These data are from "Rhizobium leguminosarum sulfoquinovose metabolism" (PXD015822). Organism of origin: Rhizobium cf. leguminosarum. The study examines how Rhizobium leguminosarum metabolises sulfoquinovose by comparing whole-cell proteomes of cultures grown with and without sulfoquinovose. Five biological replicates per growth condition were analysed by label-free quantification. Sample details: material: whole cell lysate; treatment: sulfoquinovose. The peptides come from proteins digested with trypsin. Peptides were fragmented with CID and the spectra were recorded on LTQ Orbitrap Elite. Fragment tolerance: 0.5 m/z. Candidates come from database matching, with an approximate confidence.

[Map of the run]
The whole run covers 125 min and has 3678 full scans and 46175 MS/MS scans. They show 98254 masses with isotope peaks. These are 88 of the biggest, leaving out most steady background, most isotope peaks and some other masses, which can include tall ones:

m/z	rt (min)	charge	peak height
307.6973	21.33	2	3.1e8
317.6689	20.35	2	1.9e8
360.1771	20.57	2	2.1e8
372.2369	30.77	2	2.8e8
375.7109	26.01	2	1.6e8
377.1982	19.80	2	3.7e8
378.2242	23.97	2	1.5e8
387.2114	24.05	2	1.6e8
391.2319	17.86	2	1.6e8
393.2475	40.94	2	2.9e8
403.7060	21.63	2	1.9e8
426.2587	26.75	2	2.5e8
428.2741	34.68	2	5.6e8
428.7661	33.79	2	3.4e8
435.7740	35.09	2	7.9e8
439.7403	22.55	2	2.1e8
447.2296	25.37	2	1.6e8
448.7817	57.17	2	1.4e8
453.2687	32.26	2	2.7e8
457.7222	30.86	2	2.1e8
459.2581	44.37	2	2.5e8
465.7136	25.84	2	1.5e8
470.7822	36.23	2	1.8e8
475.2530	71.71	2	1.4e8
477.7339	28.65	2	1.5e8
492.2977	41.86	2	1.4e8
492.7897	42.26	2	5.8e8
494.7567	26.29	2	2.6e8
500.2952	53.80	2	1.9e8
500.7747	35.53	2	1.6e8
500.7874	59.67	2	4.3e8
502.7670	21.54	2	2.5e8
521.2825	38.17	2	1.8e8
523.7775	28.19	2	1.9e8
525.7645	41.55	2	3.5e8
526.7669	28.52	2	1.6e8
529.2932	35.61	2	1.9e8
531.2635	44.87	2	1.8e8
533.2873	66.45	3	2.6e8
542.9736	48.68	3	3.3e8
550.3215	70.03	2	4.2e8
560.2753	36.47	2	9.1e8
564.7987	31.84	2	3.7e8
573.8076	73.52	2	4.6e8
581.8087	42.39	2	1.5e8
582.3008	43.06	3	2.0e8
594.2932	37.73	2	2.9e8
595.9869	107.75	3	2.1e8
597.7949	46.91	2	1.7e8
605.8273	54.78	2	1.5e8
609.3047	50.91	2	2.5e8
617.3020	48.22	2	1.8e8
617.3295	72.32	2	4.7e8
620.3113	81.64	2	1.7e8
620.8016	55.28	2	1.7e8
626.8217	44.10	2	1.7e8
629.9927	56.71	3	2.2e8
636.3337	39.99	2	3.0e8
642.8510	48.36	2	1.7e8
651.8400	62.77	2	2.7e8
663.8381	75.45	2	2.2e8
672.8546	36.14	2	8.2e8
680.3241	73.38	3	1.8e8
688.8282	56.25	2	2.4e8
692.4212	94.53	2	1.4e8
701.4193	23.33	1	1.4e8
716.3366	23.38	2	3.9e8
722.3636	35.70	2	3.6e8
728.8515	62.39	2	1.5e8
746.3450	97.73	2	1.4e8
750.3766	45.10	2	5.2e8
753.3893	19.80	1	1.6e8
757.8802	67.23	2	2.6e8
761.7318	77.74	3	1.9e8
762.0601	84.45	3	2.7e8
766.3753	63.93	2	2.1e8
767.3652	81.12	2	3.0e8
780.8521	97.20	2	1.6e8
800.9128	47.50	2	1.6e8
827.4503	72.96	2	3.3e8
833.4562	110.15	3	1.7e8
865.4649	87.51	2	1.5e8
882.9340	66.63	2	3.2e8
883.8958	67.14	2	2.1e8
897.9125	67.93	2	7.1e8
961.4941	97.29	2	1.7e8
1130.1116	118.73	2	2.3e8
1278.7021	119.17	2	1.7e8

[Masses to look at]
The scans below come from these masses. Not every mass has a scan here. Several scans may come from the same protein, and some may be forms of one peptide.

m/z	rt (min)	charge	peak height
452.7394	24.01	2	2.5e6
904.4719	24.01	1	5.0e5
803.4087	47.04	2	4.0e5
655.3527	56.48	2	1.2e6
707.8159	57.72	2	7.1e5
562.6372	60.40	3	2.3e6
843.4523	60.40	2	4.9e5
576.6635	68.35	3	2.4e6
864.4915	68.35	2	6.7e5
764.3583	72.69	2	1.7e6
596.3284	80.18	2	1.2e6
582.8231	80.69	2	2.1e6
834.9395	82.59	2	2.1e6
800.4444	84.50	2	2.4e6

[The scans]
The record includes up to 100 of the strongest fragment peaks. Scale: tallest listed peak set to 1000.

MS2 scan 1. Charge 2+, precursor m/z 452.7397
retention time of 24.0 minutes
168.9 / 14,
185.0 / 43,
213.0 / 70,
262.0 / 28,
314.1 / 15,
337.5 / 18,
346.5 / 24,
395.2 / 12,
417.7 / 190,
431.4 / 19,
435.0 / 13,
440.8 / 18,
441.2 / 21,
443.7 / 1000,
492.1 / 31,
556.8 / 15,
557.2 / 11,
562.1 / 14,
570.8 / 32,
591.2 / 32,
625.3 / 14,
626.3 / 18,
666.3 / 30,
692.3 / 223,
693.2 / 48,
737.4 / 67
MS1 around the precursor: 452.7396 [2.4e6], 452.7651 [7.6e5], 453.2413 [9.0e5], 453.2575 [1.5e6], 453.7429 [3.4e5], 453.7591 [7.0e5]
Peptide candidates:
- VLTVDDSR (98%)
From: Fis family transcriptional regulator (A4U53_26345, A0A179BL39, Rhizobium leguminosarum)
Explained peaks: y2 262.0 | y4 492.1 | y5 591.2 | y6 692.3 | y6++ 346.5 | b2 213.0 | b3 314.1 | b4-H2O 395.2 | b6-H2O 625.3 | a2 185.0 | parent-H2O++ 443.7 | y6 M+1 693.2

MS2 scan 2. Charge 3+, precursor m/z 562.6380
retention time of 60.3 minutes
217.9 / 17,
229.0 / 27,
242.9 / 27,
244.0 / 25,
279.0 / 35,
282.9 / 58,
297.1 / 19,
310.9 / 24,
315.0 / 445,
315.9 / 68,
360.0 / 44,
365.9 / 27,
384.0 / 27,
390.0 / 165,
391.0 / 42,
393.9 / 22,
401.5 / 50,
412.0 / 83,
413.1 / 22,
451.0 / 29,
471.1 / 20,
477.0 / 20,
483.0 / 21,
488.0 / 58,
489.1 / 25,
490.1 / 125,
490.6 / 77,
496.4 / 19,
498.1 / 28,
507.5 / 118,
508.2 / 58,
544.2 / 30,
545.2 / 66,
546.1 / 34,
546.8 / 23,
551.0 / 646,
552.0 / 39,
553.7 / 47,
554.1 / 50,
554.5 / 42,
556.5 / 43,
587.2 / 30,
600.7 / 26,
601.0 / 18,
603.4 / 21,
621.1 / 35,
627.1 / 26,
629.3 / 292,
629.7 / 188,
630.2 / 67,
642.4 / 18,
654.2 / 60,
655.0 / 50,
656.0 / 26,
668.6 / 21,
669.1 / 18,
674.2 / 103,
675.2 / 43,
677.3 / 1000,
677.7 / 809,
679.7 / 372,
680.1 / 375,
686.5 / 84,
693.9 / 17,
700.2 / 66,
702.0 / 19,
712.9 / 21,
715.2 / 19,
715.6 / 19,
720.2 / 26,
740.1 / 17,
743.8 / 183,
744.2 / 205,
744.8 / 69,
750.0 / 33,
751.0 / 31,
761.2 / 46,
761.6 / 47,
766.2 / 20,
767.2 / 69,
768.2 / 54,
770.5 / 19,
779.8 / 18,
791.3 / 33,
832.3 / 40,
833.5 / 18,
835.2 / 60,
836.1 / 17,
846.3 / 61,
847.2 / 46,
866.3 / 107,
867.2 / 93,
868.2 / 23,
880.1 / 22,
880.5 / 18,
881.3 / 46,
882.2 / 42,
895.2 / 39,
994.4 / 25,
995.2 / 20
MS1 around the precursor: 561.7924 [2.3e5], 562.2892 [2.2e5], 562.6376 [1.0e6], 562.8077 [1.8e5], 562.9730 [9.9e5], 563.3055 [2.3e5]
Peptide candidates:
- QAGATGWIVKPFDPAK (99%)
From: Fis family transcriptional regulator (A4U53_26345, A0A179BL39, Rhizobium leguminosarum)
Explained peaks: y3 315.0 | y6 674.2 | y11++ 629.7 | y12++ 680.1 | y14++ 744.2 | b13++ 686.5 | b13-H2O++ 677.3 | y6 M+1 675.2

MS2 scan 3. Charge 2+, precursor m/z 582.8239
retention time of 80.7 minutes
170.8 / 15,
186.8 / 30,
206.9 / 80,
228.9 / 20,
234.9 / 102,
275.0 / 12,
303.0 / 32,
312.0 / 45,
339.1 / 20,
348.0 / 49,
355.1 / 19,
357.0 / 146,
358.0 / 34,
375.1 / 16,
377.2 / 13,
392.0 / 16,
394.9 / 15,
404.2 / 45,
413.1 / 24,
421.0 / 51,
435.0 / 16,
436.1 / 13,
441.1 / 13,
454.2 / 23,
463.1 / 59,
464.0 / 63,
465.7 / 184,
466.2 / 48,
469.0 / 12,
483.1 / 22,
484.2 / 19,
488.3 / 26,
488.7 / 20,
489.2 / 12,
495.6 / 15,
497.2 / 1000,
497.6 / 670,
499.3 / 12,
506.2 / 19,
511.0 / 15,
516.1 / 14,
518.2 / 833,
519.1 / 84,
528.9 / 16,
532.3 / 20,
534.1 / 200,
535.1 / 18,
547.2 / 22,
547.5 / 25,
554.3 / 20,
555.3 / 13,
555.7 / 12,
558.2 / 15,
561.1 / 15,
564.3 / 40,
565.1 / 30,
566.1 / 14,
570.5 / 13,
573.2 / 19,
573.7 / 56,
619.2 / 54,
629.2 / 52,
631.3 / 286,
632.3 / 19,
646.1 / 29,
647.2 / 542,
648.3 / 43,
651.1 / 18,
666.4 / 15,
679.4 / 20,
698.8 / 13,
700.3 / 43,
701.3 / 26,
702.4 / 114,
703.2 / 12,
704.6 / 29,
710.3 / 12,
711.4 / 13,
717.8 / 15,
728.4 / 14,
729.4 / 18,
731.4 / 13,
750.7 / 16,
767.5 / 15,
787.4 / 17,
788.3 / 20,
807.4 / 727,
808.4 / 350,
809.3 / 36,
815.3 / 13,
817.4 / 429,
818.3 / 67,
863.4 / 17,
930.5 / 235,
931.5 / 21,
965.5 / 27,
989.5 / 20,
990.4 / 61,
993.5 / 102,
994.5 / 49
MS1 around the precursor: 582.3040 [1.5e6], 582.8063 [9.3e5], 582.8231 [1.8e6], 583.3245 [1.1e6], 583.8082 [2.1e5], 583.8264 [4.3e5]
Peptide candidates:
- AYIDAIPFVR (99%)
From: Glycosyl transferase family 2 (BA011_37570, A0A1B1CNJ3, Rhizobium leguminosarum)
Explained peaks: y3 421.0 | y4 518.2 | y5 631.3 | y6 702.4 | y7 817.4 | y8 930.5 | y8++ 465.7 | y9++ 547.2 | b2 234.9 | b3 348.0 | b4 463.1 | b5 534.1 | b6 647.2 | b9 990.4 | y3-NH3 404.2 | b6-H2O 629.2 | a2 206.9 | a6 619.2 | parent-H2O++ 573.7 | y4 M+1 519.1 | b5 M+1 535.1 | y5 M+1 632.3 | b6 M+1 648.3 | y6 M+1 703.2 | y7 M+1 818.3 | y8 M+1 931.5

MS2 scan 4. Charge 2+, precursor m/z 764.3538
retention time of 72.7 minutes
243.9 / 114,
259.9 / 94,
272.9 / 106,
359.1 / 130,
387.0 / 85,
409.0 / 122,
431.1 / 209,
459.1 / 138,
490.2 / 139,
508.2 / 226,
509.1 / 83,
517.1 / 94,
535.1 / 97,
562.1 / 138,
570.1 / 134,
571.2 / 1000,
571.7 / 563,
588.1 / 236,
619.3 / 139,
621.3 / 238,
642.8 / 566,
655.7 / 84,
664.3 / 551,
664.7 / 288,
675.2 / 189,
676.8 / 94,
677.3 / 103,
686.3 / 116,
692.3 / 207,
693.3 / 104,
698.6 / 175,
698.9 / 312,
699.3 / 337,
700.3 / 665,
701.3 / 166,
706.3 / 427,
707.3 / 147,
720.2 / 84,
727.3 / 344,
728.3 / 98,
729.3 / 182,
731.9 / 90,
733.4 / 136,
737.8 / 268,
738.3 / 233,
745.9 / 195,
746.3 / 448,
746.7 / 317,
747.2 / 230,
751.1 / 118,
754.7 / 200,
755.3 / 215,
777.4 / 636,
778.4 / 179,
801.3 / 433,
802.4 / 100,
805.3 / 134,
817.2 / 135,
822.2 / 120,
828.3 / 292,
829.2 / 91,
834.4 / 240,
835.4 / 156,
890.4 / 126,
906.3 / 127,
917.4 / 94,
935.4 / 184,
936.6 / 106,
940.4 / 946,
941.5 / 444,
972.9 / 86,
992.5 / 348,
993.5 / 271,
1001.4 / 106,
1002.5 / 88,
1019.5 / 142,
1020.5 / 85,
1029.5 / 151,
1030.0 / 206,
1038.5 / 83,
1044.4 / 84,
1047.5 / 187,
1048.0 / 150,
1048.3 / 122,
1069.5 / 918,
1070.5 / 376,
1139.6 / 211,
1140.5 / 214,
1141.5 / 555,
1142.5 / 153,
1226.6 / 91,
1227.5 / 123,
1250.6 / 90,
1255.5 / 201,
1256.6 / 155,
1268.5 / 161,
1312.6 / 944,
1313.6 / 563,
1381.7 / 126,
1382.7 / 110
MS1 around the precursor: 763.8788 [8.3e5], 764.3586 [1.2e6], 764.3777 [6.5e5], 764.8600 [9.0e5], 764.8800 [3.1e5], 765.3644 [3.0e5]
Peptide candidates:
- SQGWEYASEMVLK (90%)
From: Glycosyl transferase family 2 (BA011_37570, A0A1B1CNJ3, Rhizobium leguminosarum)
Explained peaks: y3 359.1 | y4 490.2 | y5 619.3 | y6 706.3 | y7 777.4 | y8 940.4 | y9 1069.5 | y10 1255.5 | y11 1312.6 | b4 459.1 | b5 588.1 | b7 822.2 | b9 1038.5 | b11 1268.5 | b12 1381.7 | b5-H2O 570.1 | b5-NH3 571.2 | b7-NH3 805.3 | b11-H2O 1250.6 | a4 431.1 | parent-H2O++ 755.3 | y6 M+1 707.3 | y7 M+1 778.4 | y8 M+1 941.5 | y9 M+1 1070.5 | y10 M+1 1256.6 | y11 M+1 1313.6 | b12 M+1 1382.7

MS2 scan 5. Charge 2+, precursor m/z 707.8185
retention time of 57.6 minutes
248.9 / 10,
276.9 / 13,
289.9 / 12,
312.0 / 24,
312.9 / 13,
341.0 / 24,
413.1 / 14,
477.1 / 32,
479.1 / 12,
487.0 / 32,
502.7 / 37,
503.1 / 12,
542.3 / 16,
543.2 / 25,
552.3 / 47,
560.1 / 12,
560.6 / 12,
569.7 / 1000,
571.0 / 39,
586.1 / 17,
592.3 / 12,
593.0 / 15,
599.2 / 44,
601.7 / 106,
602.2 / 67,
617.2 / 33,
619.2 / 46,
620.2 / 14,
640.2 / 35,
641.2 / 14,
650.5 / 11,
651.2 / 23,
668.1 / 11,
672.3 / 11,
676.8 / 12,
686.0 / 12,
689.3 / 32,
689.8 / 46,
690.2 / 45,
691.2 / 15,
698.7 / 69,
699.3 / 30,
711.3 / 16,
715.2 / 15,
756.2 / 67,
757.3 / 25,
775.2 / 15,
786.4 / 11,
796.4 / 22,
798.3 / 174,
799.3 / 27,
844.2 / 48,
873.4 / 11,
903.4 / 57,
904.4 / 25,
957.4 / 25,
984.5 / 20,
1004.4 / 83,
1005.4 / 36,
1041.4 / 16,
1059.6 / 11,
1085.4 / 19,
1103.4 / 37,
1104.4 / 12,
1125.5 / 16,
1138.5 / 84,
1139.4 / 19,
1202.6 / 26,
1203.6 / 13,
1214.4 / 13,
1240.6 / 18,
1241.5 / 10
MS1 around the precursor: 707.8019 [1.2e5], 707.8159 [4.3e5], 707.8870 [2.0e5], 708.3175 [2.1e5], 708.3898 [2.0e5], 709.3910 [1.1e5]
Peptide candidates:
- EFPGWSAYSEGGK (95%)
From: Lactoylglutathione lyase (BMW22_05955, A0A1L3Z6C8, Rhizobium leguminosarum)
Explained peaks: y5 477.1 | y6 640.2 | y8 798.3 | y9 984.5 | y11 1138.5 | y11++ 569.7 | b5 617.2 | b5-H2O 599.2 | y6 M+1 641.2 | y8 M+1 799.3 | y11 M+1 1139.4

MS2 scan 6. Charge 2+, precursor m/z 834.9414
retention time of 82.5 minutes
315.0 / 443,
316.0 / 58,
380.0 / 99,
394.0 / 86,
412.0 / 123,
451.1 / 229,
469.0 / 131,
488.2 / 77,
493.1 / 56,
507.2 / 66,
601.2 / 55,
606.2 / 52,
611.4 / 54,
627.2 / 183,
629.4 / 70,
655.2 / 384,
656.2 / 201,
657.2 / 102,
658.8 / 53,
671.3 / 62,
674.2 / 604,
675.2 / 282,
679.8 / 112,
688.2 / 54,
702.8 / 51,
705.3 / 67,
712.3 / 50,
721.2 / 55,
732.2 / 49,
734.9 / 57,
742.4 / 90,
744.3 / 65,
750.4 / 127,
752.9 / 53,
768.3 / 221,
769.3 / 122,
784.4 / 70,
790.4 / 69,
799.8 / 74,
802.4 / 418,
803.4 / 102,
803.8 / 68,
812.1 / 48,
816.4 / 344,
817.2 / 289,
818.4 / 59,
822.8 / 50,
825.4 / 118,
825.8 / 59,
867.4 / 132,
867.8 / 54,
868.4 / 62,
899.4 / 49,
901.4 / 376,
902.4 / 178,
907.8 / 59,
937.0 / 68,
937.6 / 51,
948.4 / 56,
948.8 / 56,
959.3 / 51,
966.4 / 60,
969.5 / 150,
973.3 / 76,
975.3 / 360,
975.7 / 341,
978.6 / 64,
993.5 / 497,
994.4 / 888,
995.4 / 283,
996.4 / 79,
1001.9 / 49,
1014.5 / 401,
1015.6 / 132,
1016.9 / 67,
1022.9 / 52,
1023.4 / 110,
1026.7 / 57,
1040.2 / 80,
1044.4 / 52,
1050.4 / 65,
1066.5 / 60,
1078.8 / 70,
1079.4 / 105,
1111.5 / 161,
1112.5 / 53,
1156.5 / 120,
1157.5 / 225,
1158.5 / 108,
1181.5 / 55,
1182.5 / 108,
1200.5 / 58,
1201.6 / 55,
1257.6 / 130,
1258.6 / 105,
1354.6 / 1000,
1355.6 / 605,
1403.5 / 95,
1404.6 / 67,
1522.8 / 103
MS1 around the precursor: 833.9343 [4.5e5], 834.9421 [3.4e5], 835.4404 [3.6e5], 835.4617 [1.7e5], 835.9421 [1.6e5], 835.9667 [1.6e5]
Relative to scan 2, this peptide measures about 17.02 Da lighter. Recurring here: scan 2's y3, y6, y11++ and y12++.
Peptide candidates:
- [Gln->pyro-Glu]-QAGATGWIVKPFDPAK (99%)
From: Fis family transcriptional regulator (A4U53_26345, A0A179BL39, Rhizobium leguminosarum)
Explained peaks: y3 315.0 | y6 674.2 | y7 802.4 | y8 901.4 | y9 1014.5 | y10 1200.5 | y11 1257.6 | y11++ 629.4 | y12++ 679.8 | b5 412.0 | b6 469.0 | b7 655.2 | b8 768.3 | b9 867.4 | b13 1354.6 | b15 1522.8 | y7-H2O 784.4 | y10-H2O 1182.5 | b5-H2O 394.0 | b6-H2O 451.1 | b8-H2O 750.4 | a7 627.2 | parent-H2O++ 825.8 | b7 M+1 656.2 | y6 M+1 675.2 | b8 M+1 769.3 | y7 M+1 803.4 | y8 M+1 902.4 | y9 M+1 1015.6 | y10 M+1 1201.6 | y11 M+1 1258.6 | b13 M+1 1355.6

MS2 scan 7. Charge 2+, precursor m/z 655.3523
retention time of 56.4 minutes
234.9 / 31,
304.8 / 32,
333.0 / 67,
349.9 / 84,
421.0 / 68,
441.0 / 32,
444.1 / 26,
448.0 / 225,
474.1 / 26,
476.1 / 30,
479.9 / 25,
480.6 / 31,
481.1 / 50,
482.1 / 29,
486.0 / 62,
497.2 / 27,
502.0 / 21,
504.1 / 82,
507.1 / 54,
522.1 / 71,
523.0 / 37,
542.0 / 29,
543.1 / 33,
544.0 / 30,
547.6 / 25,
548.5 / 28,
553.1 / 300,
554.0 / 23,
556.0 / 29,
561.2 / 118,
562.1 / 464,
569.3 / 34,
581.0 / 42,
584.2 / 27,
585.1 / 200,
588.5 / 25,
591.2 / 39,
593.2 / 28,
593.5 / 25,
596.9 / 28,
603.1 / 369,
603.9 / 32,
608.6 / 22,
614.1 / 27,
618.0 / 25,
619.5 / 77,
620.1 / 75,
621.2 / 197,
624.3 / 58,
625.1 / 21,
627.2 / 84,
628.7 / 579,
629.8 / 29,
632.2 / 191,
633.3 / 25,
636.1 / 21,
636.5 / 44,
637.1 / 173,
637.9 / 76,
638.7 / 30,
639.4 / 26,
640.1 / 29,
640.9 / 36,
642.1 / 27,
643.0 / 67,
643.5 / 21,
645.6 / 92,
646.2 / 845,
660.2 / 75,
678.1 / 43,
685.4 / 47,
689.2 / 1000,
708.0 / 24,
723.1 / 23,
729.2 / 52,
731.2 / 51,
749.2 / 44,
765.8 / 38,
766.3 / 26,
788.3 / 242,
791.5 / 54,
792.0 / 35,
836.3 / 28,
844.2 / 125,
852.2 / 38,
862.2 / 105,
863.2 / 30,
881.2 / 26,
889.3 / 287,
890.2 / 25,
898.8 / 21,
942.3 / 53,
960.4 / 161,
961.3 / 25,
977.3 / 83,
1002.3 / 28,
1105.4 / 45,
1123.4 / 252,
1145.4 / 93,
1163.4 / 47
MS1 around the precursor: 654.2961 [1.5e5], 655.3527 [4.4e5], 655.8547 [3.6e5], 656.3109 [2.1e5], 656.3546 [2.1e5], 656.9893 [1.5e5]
Peptide candidates:
- SVYATVGAIDSVK (50%)
- SVYATVGALDSVK (50%)
From: Lactoylglutathione lyase (BMW22_05955, A0A1L3Z6C8, Rhizobium leguminosarum)
Explained peaks (first sequence): y3 333.0 | y4 448.0 | y5 561.2 | y6 632.2 | y7 689.2 | y8 788.3 | y9 889.3 | y10 960.4 | y11 1123.4 | y11++ 562.1 | b3 349.9 | b4 421.0 | b5 522.1 | b6 621.2 | b7 678.1 | b8 749.2 | b9 862.2 | b10 977.3 | b12 1163.4 | y6-H2O 614.1 | y11-H2O 1105.4 | y11-H2O++ 553.1 | b5-H2O 504.1 | b6-H2O 603.1 | b7-H2O 660.2 | b8-H2O 731.2 | b9-H2O 844.2 | b12-H2O 1145.4 | parent-H2O++ 646.2 | y6 M+1 633.3 | b9 M+1 863.2 | y9 M+1 890.2 | y10 M+1 961.3

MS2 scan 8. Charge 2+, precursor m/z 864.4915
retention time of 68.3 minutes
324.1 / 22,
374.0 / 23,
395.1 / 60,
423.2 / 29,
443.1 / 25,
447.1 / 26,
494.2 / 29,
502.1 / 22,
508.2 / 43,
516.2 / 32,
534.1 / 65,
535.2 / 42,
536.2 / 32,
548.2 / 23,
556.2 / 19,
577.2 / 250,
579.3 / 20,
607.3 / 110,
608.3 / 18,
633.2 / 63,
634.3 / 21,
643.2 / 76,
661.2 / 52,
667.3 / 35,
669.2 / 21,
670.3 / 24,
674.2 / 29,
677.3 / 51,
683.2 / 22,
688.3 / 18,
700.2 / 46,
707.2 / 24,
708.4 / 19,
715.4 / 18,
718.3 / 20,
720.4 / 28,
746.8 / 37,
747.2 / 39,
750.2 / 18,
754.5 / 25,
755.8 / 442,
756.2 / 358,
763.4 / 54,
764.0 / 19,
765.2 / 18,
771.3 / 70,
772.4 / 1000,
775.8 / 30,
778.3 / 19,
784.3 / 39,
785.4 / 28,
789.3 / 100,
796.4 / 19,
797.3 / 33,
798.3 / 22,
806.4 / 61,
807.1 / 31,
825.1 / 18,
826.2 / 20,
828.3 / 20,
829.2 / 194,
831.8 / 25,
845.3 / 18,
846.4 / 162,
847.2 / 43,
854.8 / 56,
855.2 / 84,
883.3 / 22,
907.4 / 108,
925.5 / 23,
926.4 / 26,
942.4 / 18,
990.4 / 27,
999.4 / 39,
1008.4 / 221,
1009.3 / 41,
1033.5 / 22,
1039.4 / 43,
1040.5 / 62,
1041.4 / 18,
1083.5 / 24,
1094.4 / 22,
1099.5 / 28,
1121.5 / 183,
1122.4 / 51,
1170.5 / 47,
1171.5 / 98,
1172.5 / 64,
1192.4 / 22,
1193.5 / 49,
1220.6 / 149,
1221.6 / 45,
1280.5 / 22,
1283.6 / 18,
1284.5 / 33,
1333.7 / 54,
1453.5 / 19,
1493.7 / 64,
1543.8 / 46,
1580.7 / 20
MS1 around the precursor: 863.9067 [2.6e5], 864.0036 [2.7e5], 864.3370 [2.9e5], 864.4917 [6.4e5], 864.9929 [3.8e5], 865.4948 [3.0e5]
Peptide candidates:
- AIPILVLTTESDAEKK (99%)
From: Fis family transcriptional regulator (A4U53_26345, A0A179BL39, Rhizobium leguminosarum)
Explained peaks: y6 677.3 | y7 806.4 | y8 907.4 | y9 1008.4 | y10 1121.5 | y11 1220.6 | y12 1333.7 | y12++ 667.3 | y14 1543.8 | y14++ 772.4 | y15++ 829.2 | b5 508.2 | b6 607.3 | b7 720.4 | y7-NH3 789.3 | y9-H2O 990.4 | b10-H2O 1033.5 | parent-H2O++ 855.2 | b6 M+1 608.3 | y9 M+1 1009.3 | y10 M+1 1122.4 | y11 M+1 1221.6

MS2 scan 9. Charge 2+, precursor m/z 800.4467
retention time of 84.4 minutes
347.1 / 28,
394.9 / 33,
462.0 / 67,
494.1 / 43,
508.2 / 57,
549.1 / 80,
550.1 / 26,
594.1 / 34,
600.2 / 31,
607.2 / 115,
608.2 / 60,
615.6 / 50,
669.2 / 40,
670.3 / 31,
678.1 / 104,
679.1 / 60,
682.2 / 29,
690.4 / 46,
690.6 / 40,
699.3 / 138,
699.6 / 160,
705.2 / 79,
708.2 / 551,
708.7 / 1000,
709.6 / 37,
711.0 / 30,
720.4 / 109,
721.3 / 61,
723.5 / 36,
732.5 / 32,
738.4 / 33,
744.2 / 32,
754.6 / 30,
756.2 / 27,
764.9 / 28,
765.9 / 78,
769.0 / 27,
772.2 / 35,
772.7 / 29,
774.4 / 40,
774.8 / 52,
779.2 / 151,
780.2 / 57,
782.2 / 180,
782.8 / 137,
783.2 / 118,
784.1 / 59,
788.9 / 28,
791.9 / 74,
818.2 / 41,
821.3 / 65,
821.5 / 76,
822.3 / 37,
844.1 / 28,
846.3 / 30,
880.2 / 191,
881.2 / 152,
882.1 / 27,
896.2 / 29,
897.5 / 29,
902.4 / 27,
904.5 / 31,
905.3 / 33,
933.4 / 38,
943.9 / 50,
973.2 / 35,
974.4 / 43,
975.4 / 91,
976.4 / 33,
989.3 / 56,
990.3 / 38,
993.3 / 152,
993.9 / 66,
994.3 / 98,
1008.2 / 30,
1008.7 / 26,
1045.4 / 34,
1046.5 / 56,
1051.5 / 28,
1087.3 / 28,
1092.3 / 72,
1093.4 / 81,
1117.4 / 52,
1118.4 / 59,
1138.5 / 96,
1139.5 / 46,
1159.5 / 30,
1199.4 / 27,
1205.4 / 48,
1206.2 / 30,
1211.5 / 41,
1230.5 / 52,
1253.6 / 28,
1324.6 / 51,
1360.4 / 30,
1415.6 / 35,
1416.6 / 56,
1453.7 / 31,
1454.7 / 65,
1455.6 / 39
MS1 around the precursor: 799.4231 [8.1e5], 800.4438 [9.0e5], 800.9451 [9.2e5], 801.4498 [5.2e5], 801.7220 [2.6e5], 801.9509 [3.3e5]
Relative to scan 8, the neutral mass is about 128.09 Da lighter. Shared peaks include that scan's b5, b6 and b7. Moved by the same mass: that scan's y6 to 549.1 (y5 here), y7 to 678.1 (y6 here), y8 to 779.2 (y7 here), y9 to 880.2 (y8 here), y10 to 993.3 (y9 here).
Peptide candidates:
- AIPILVLTTESDAEK (99%)
From: Fis family transcriptional regulator (A4U53_26345, A0A179BL39, Rhizobium leguminosarum)
Explained peaks: y3 347.1 | y4 462.0 | y5 549.1 | y6 678.1 | y7 779.2 | y8 880.2 | y9 993.3 | y10 1092.3 | y11 1205.4 | y13 1415.6 | y13++ 708.7 | b5 508.2 | b6 607.2 | b7 720.4 | b8 821.5 | b10 1051.5 | b11 1138.5 | b12 1253.6 | b13 1324.6 | b14 1453.7 | y9-H2O 975.4 | y13-H2O++ 699.3 | b9-H2O 904.5 | y5 M+1 550.1 | b6 M+1 608.2 | y6 M+1 679.1 | b7 M+1 721.3 | y7 M+1 780.2 | b8 M+1 822.3 | b11 M+1 1139.5

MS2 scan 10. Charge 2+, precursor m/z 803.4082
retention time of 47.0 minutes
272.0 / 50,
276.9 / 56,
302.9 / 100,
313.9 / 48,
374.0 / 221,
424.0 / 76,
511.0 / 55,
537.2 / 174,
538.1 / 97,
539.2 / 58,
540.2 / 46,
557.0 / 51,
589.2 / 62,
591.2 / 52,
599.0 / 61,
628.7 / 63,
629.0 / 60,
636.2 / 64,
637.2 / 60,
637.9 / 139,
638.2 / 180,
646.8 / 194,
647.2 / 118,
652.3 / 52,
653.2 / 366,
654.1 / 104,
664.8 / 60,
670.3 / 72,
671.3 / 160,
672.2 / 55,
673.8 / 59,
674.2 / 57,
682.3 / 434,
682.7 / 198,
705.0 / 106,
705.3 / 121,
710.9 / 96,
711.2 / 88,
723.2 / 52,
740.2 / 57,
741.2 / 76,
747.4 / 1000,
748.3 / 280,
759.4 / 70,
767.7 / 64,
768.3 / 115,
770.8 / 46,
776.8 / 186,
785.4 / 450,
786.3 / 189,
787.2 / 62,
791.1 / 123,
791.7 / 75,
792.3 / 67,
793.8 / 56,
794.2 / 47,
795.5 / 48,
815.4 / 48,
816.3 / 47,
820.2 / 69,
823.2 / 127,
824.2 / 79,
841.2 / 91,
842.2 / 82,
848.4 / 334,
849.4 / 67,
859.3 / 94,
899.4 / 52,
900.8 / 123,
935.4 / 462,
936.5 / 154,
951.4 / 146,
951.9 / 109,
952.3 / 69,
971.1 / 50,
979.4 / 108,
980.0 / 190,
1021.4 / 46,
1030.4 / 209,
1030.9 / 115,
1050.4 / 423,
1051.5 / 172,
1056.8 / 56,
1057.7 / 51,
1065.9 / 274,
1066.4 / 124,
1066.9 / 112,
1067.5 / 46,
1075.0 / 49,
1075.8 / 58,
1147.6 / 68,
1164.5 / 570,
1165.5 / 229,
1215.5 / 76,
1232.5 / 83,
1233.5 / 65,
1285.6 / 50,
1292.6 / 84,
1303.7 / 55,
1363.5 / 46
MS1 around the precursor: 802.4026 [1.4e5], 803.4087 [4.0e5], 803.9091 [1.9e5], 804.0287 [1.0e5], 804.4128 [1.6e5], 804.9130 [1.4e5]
Peptide candidates:
- ELAQNDSTPLYAGVK (99%)
From: Histidine utilization repressor (hutC, A0A179BW40, Rhizobium leguminosarum)
Explained peaks: y5 537.2 | y7 747.4 | y8 848.4 | y9 935.4 | y10 1050.4 | y11 1164.5 | y12 1292.6 | y12++ 646.8 | y13 1363.5 | y13++ 682.3 | b6 671.3 | b8 859.3 | b11 1232.5 | y11-NH3 1147.6 | y12-H2O++ 637.9 | b6-H2O 653.2 | b7-H2O 740.2 | b7-NH3 741.2 | b8-H2O 841.2 | b11-NH3 1215.5 | y4 or y7++ 374.0 | b6 M+1 672.2 | y7 M+1 748.3 | y8 M+1 849.4 | y9 M+1 936.5 | y10 M+1 1051.5 | y11 M+1 1165.5 | b11 M+1 1233.5

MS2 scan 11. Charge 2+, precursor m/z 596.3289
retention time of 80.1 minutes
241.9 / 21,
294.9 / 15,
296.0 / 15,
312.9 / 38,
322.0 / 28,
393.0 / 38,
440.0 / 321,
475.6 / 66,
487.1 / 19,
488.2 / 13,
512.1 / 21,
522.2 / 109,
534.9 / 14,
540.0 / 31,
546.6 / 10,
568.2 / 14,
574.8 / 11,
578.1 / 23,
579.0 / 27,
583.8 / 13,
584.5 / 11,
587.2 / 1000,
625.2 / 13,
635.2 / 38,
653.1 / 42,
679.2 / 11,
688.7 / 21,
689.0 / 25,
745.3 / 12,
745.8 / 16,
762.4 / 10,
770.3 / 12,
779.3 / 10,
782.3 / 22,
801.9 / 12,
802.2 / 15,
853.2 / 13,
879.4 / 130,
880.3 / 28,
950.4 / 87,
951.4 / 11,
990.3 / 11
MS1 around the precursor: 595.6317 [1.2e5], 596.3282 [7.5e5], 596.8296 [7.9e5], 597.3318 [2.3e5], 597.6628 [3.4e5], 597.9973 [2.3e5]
Peptide candidates:
- QIAPFIEAFR (99%)
From: Glycosyl transferase family 2 (BA011_37570, A0A1B1CNJ3, Rhizobium leguminosarum)
Explained peaks: y2 322.0 | y4 522.2 | y5 635.2 | y7 879.4 | y7++ 440.0 | y8 950.4 | y8++ 475.6 | b2 241.9 | b3 312.9 | b5-NH3 540.0 | b6-NH3 653.1 | parent-H2O++ 587.2 | y7 M+1 880.3 | y8 M+1 951.4

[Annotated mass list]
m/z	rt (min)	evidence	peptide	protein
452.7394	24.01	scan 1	VLTVDDSR	Fis family transcriptional regulator (A0A179BL39)
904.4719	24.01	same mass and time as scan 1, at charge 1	VLTVDDSR	Fis family transcriptional regulator (A0A179BL39)
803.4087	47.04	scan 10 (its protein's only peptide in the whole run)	ELAQNDSTPLYAGVK	hutC (rests on one peptide)
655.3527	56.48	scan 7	SVYATVGAIDSVK (I or L uncertain)	Lactoylglutathione lyase (A0A1L3Z6C8)
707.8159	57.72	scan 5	EFPGWSAYSEGGK	Lactoylglutathione lyase (A0A1L3Z6C8)
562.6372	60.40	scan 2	QAGATGWIVKPFDPAK	Fis family transcriptional regulator (A0A179BL39)
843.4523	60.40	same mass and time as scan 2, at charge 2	QAGATGWIVKPFDPAK	Fis family transcriptional regulator (A0A179BL39)
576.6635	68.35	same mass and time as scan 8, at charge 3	AIPILVLTTESDAEKK	Fis family transcriptional regulator (A0A179BL39)
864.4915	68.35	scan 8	AIPILVLTTESDAEKK	Fis family transcriptional regulator (A0A179BL39)
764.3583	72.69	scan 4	SQGWEYASEMVLK	Glycosyl transferase family 2 (A0A1B1CNJ3)
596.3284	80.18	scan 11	QIAPFIEAFR	Glycosyl transferase family 2 (A0A1B1CNJ3)
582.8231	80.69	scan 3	AYIDAIPFVR	Glycosyl transferase family 2 (A0A1B1CNJ3)
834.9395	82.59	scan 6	[Gln->pyro-Glu]-QAGATGWIVKPFDPAK	Fis family transcriptional regulator (A0A179BL39)
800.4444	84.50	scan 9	AIPILVLTTESDAEK	Fis family transcriptional regulator (A0A179BL39)

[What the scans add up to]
- Scans 1, 2, 6, 8 and 9: 4 peptides of Fis family transcriptional regulator (A4U53_26345, A0A179BL39, Rhizobium leguminosarum). These scans cover residues 5-12, 76-91 and 96-111 of its 121 residues.
- Scans 3, 4 and 11: 3 peptides of Glycosyl transferase family 2 (BA011_37570, A0A1B1CNJ3, Rhizobium leguminosarum). These scans cover residues 90-99, 116-125 and 191-203 of its 412 residues.
- Scans 5 and 7: 2 peptides of Lactoylglutathione lyase (BMW22_05955, A0A1L3Z6C8, Rhizobium leguminosarum). These scans cover residues 2-14 and 33-45 of its 127 residues.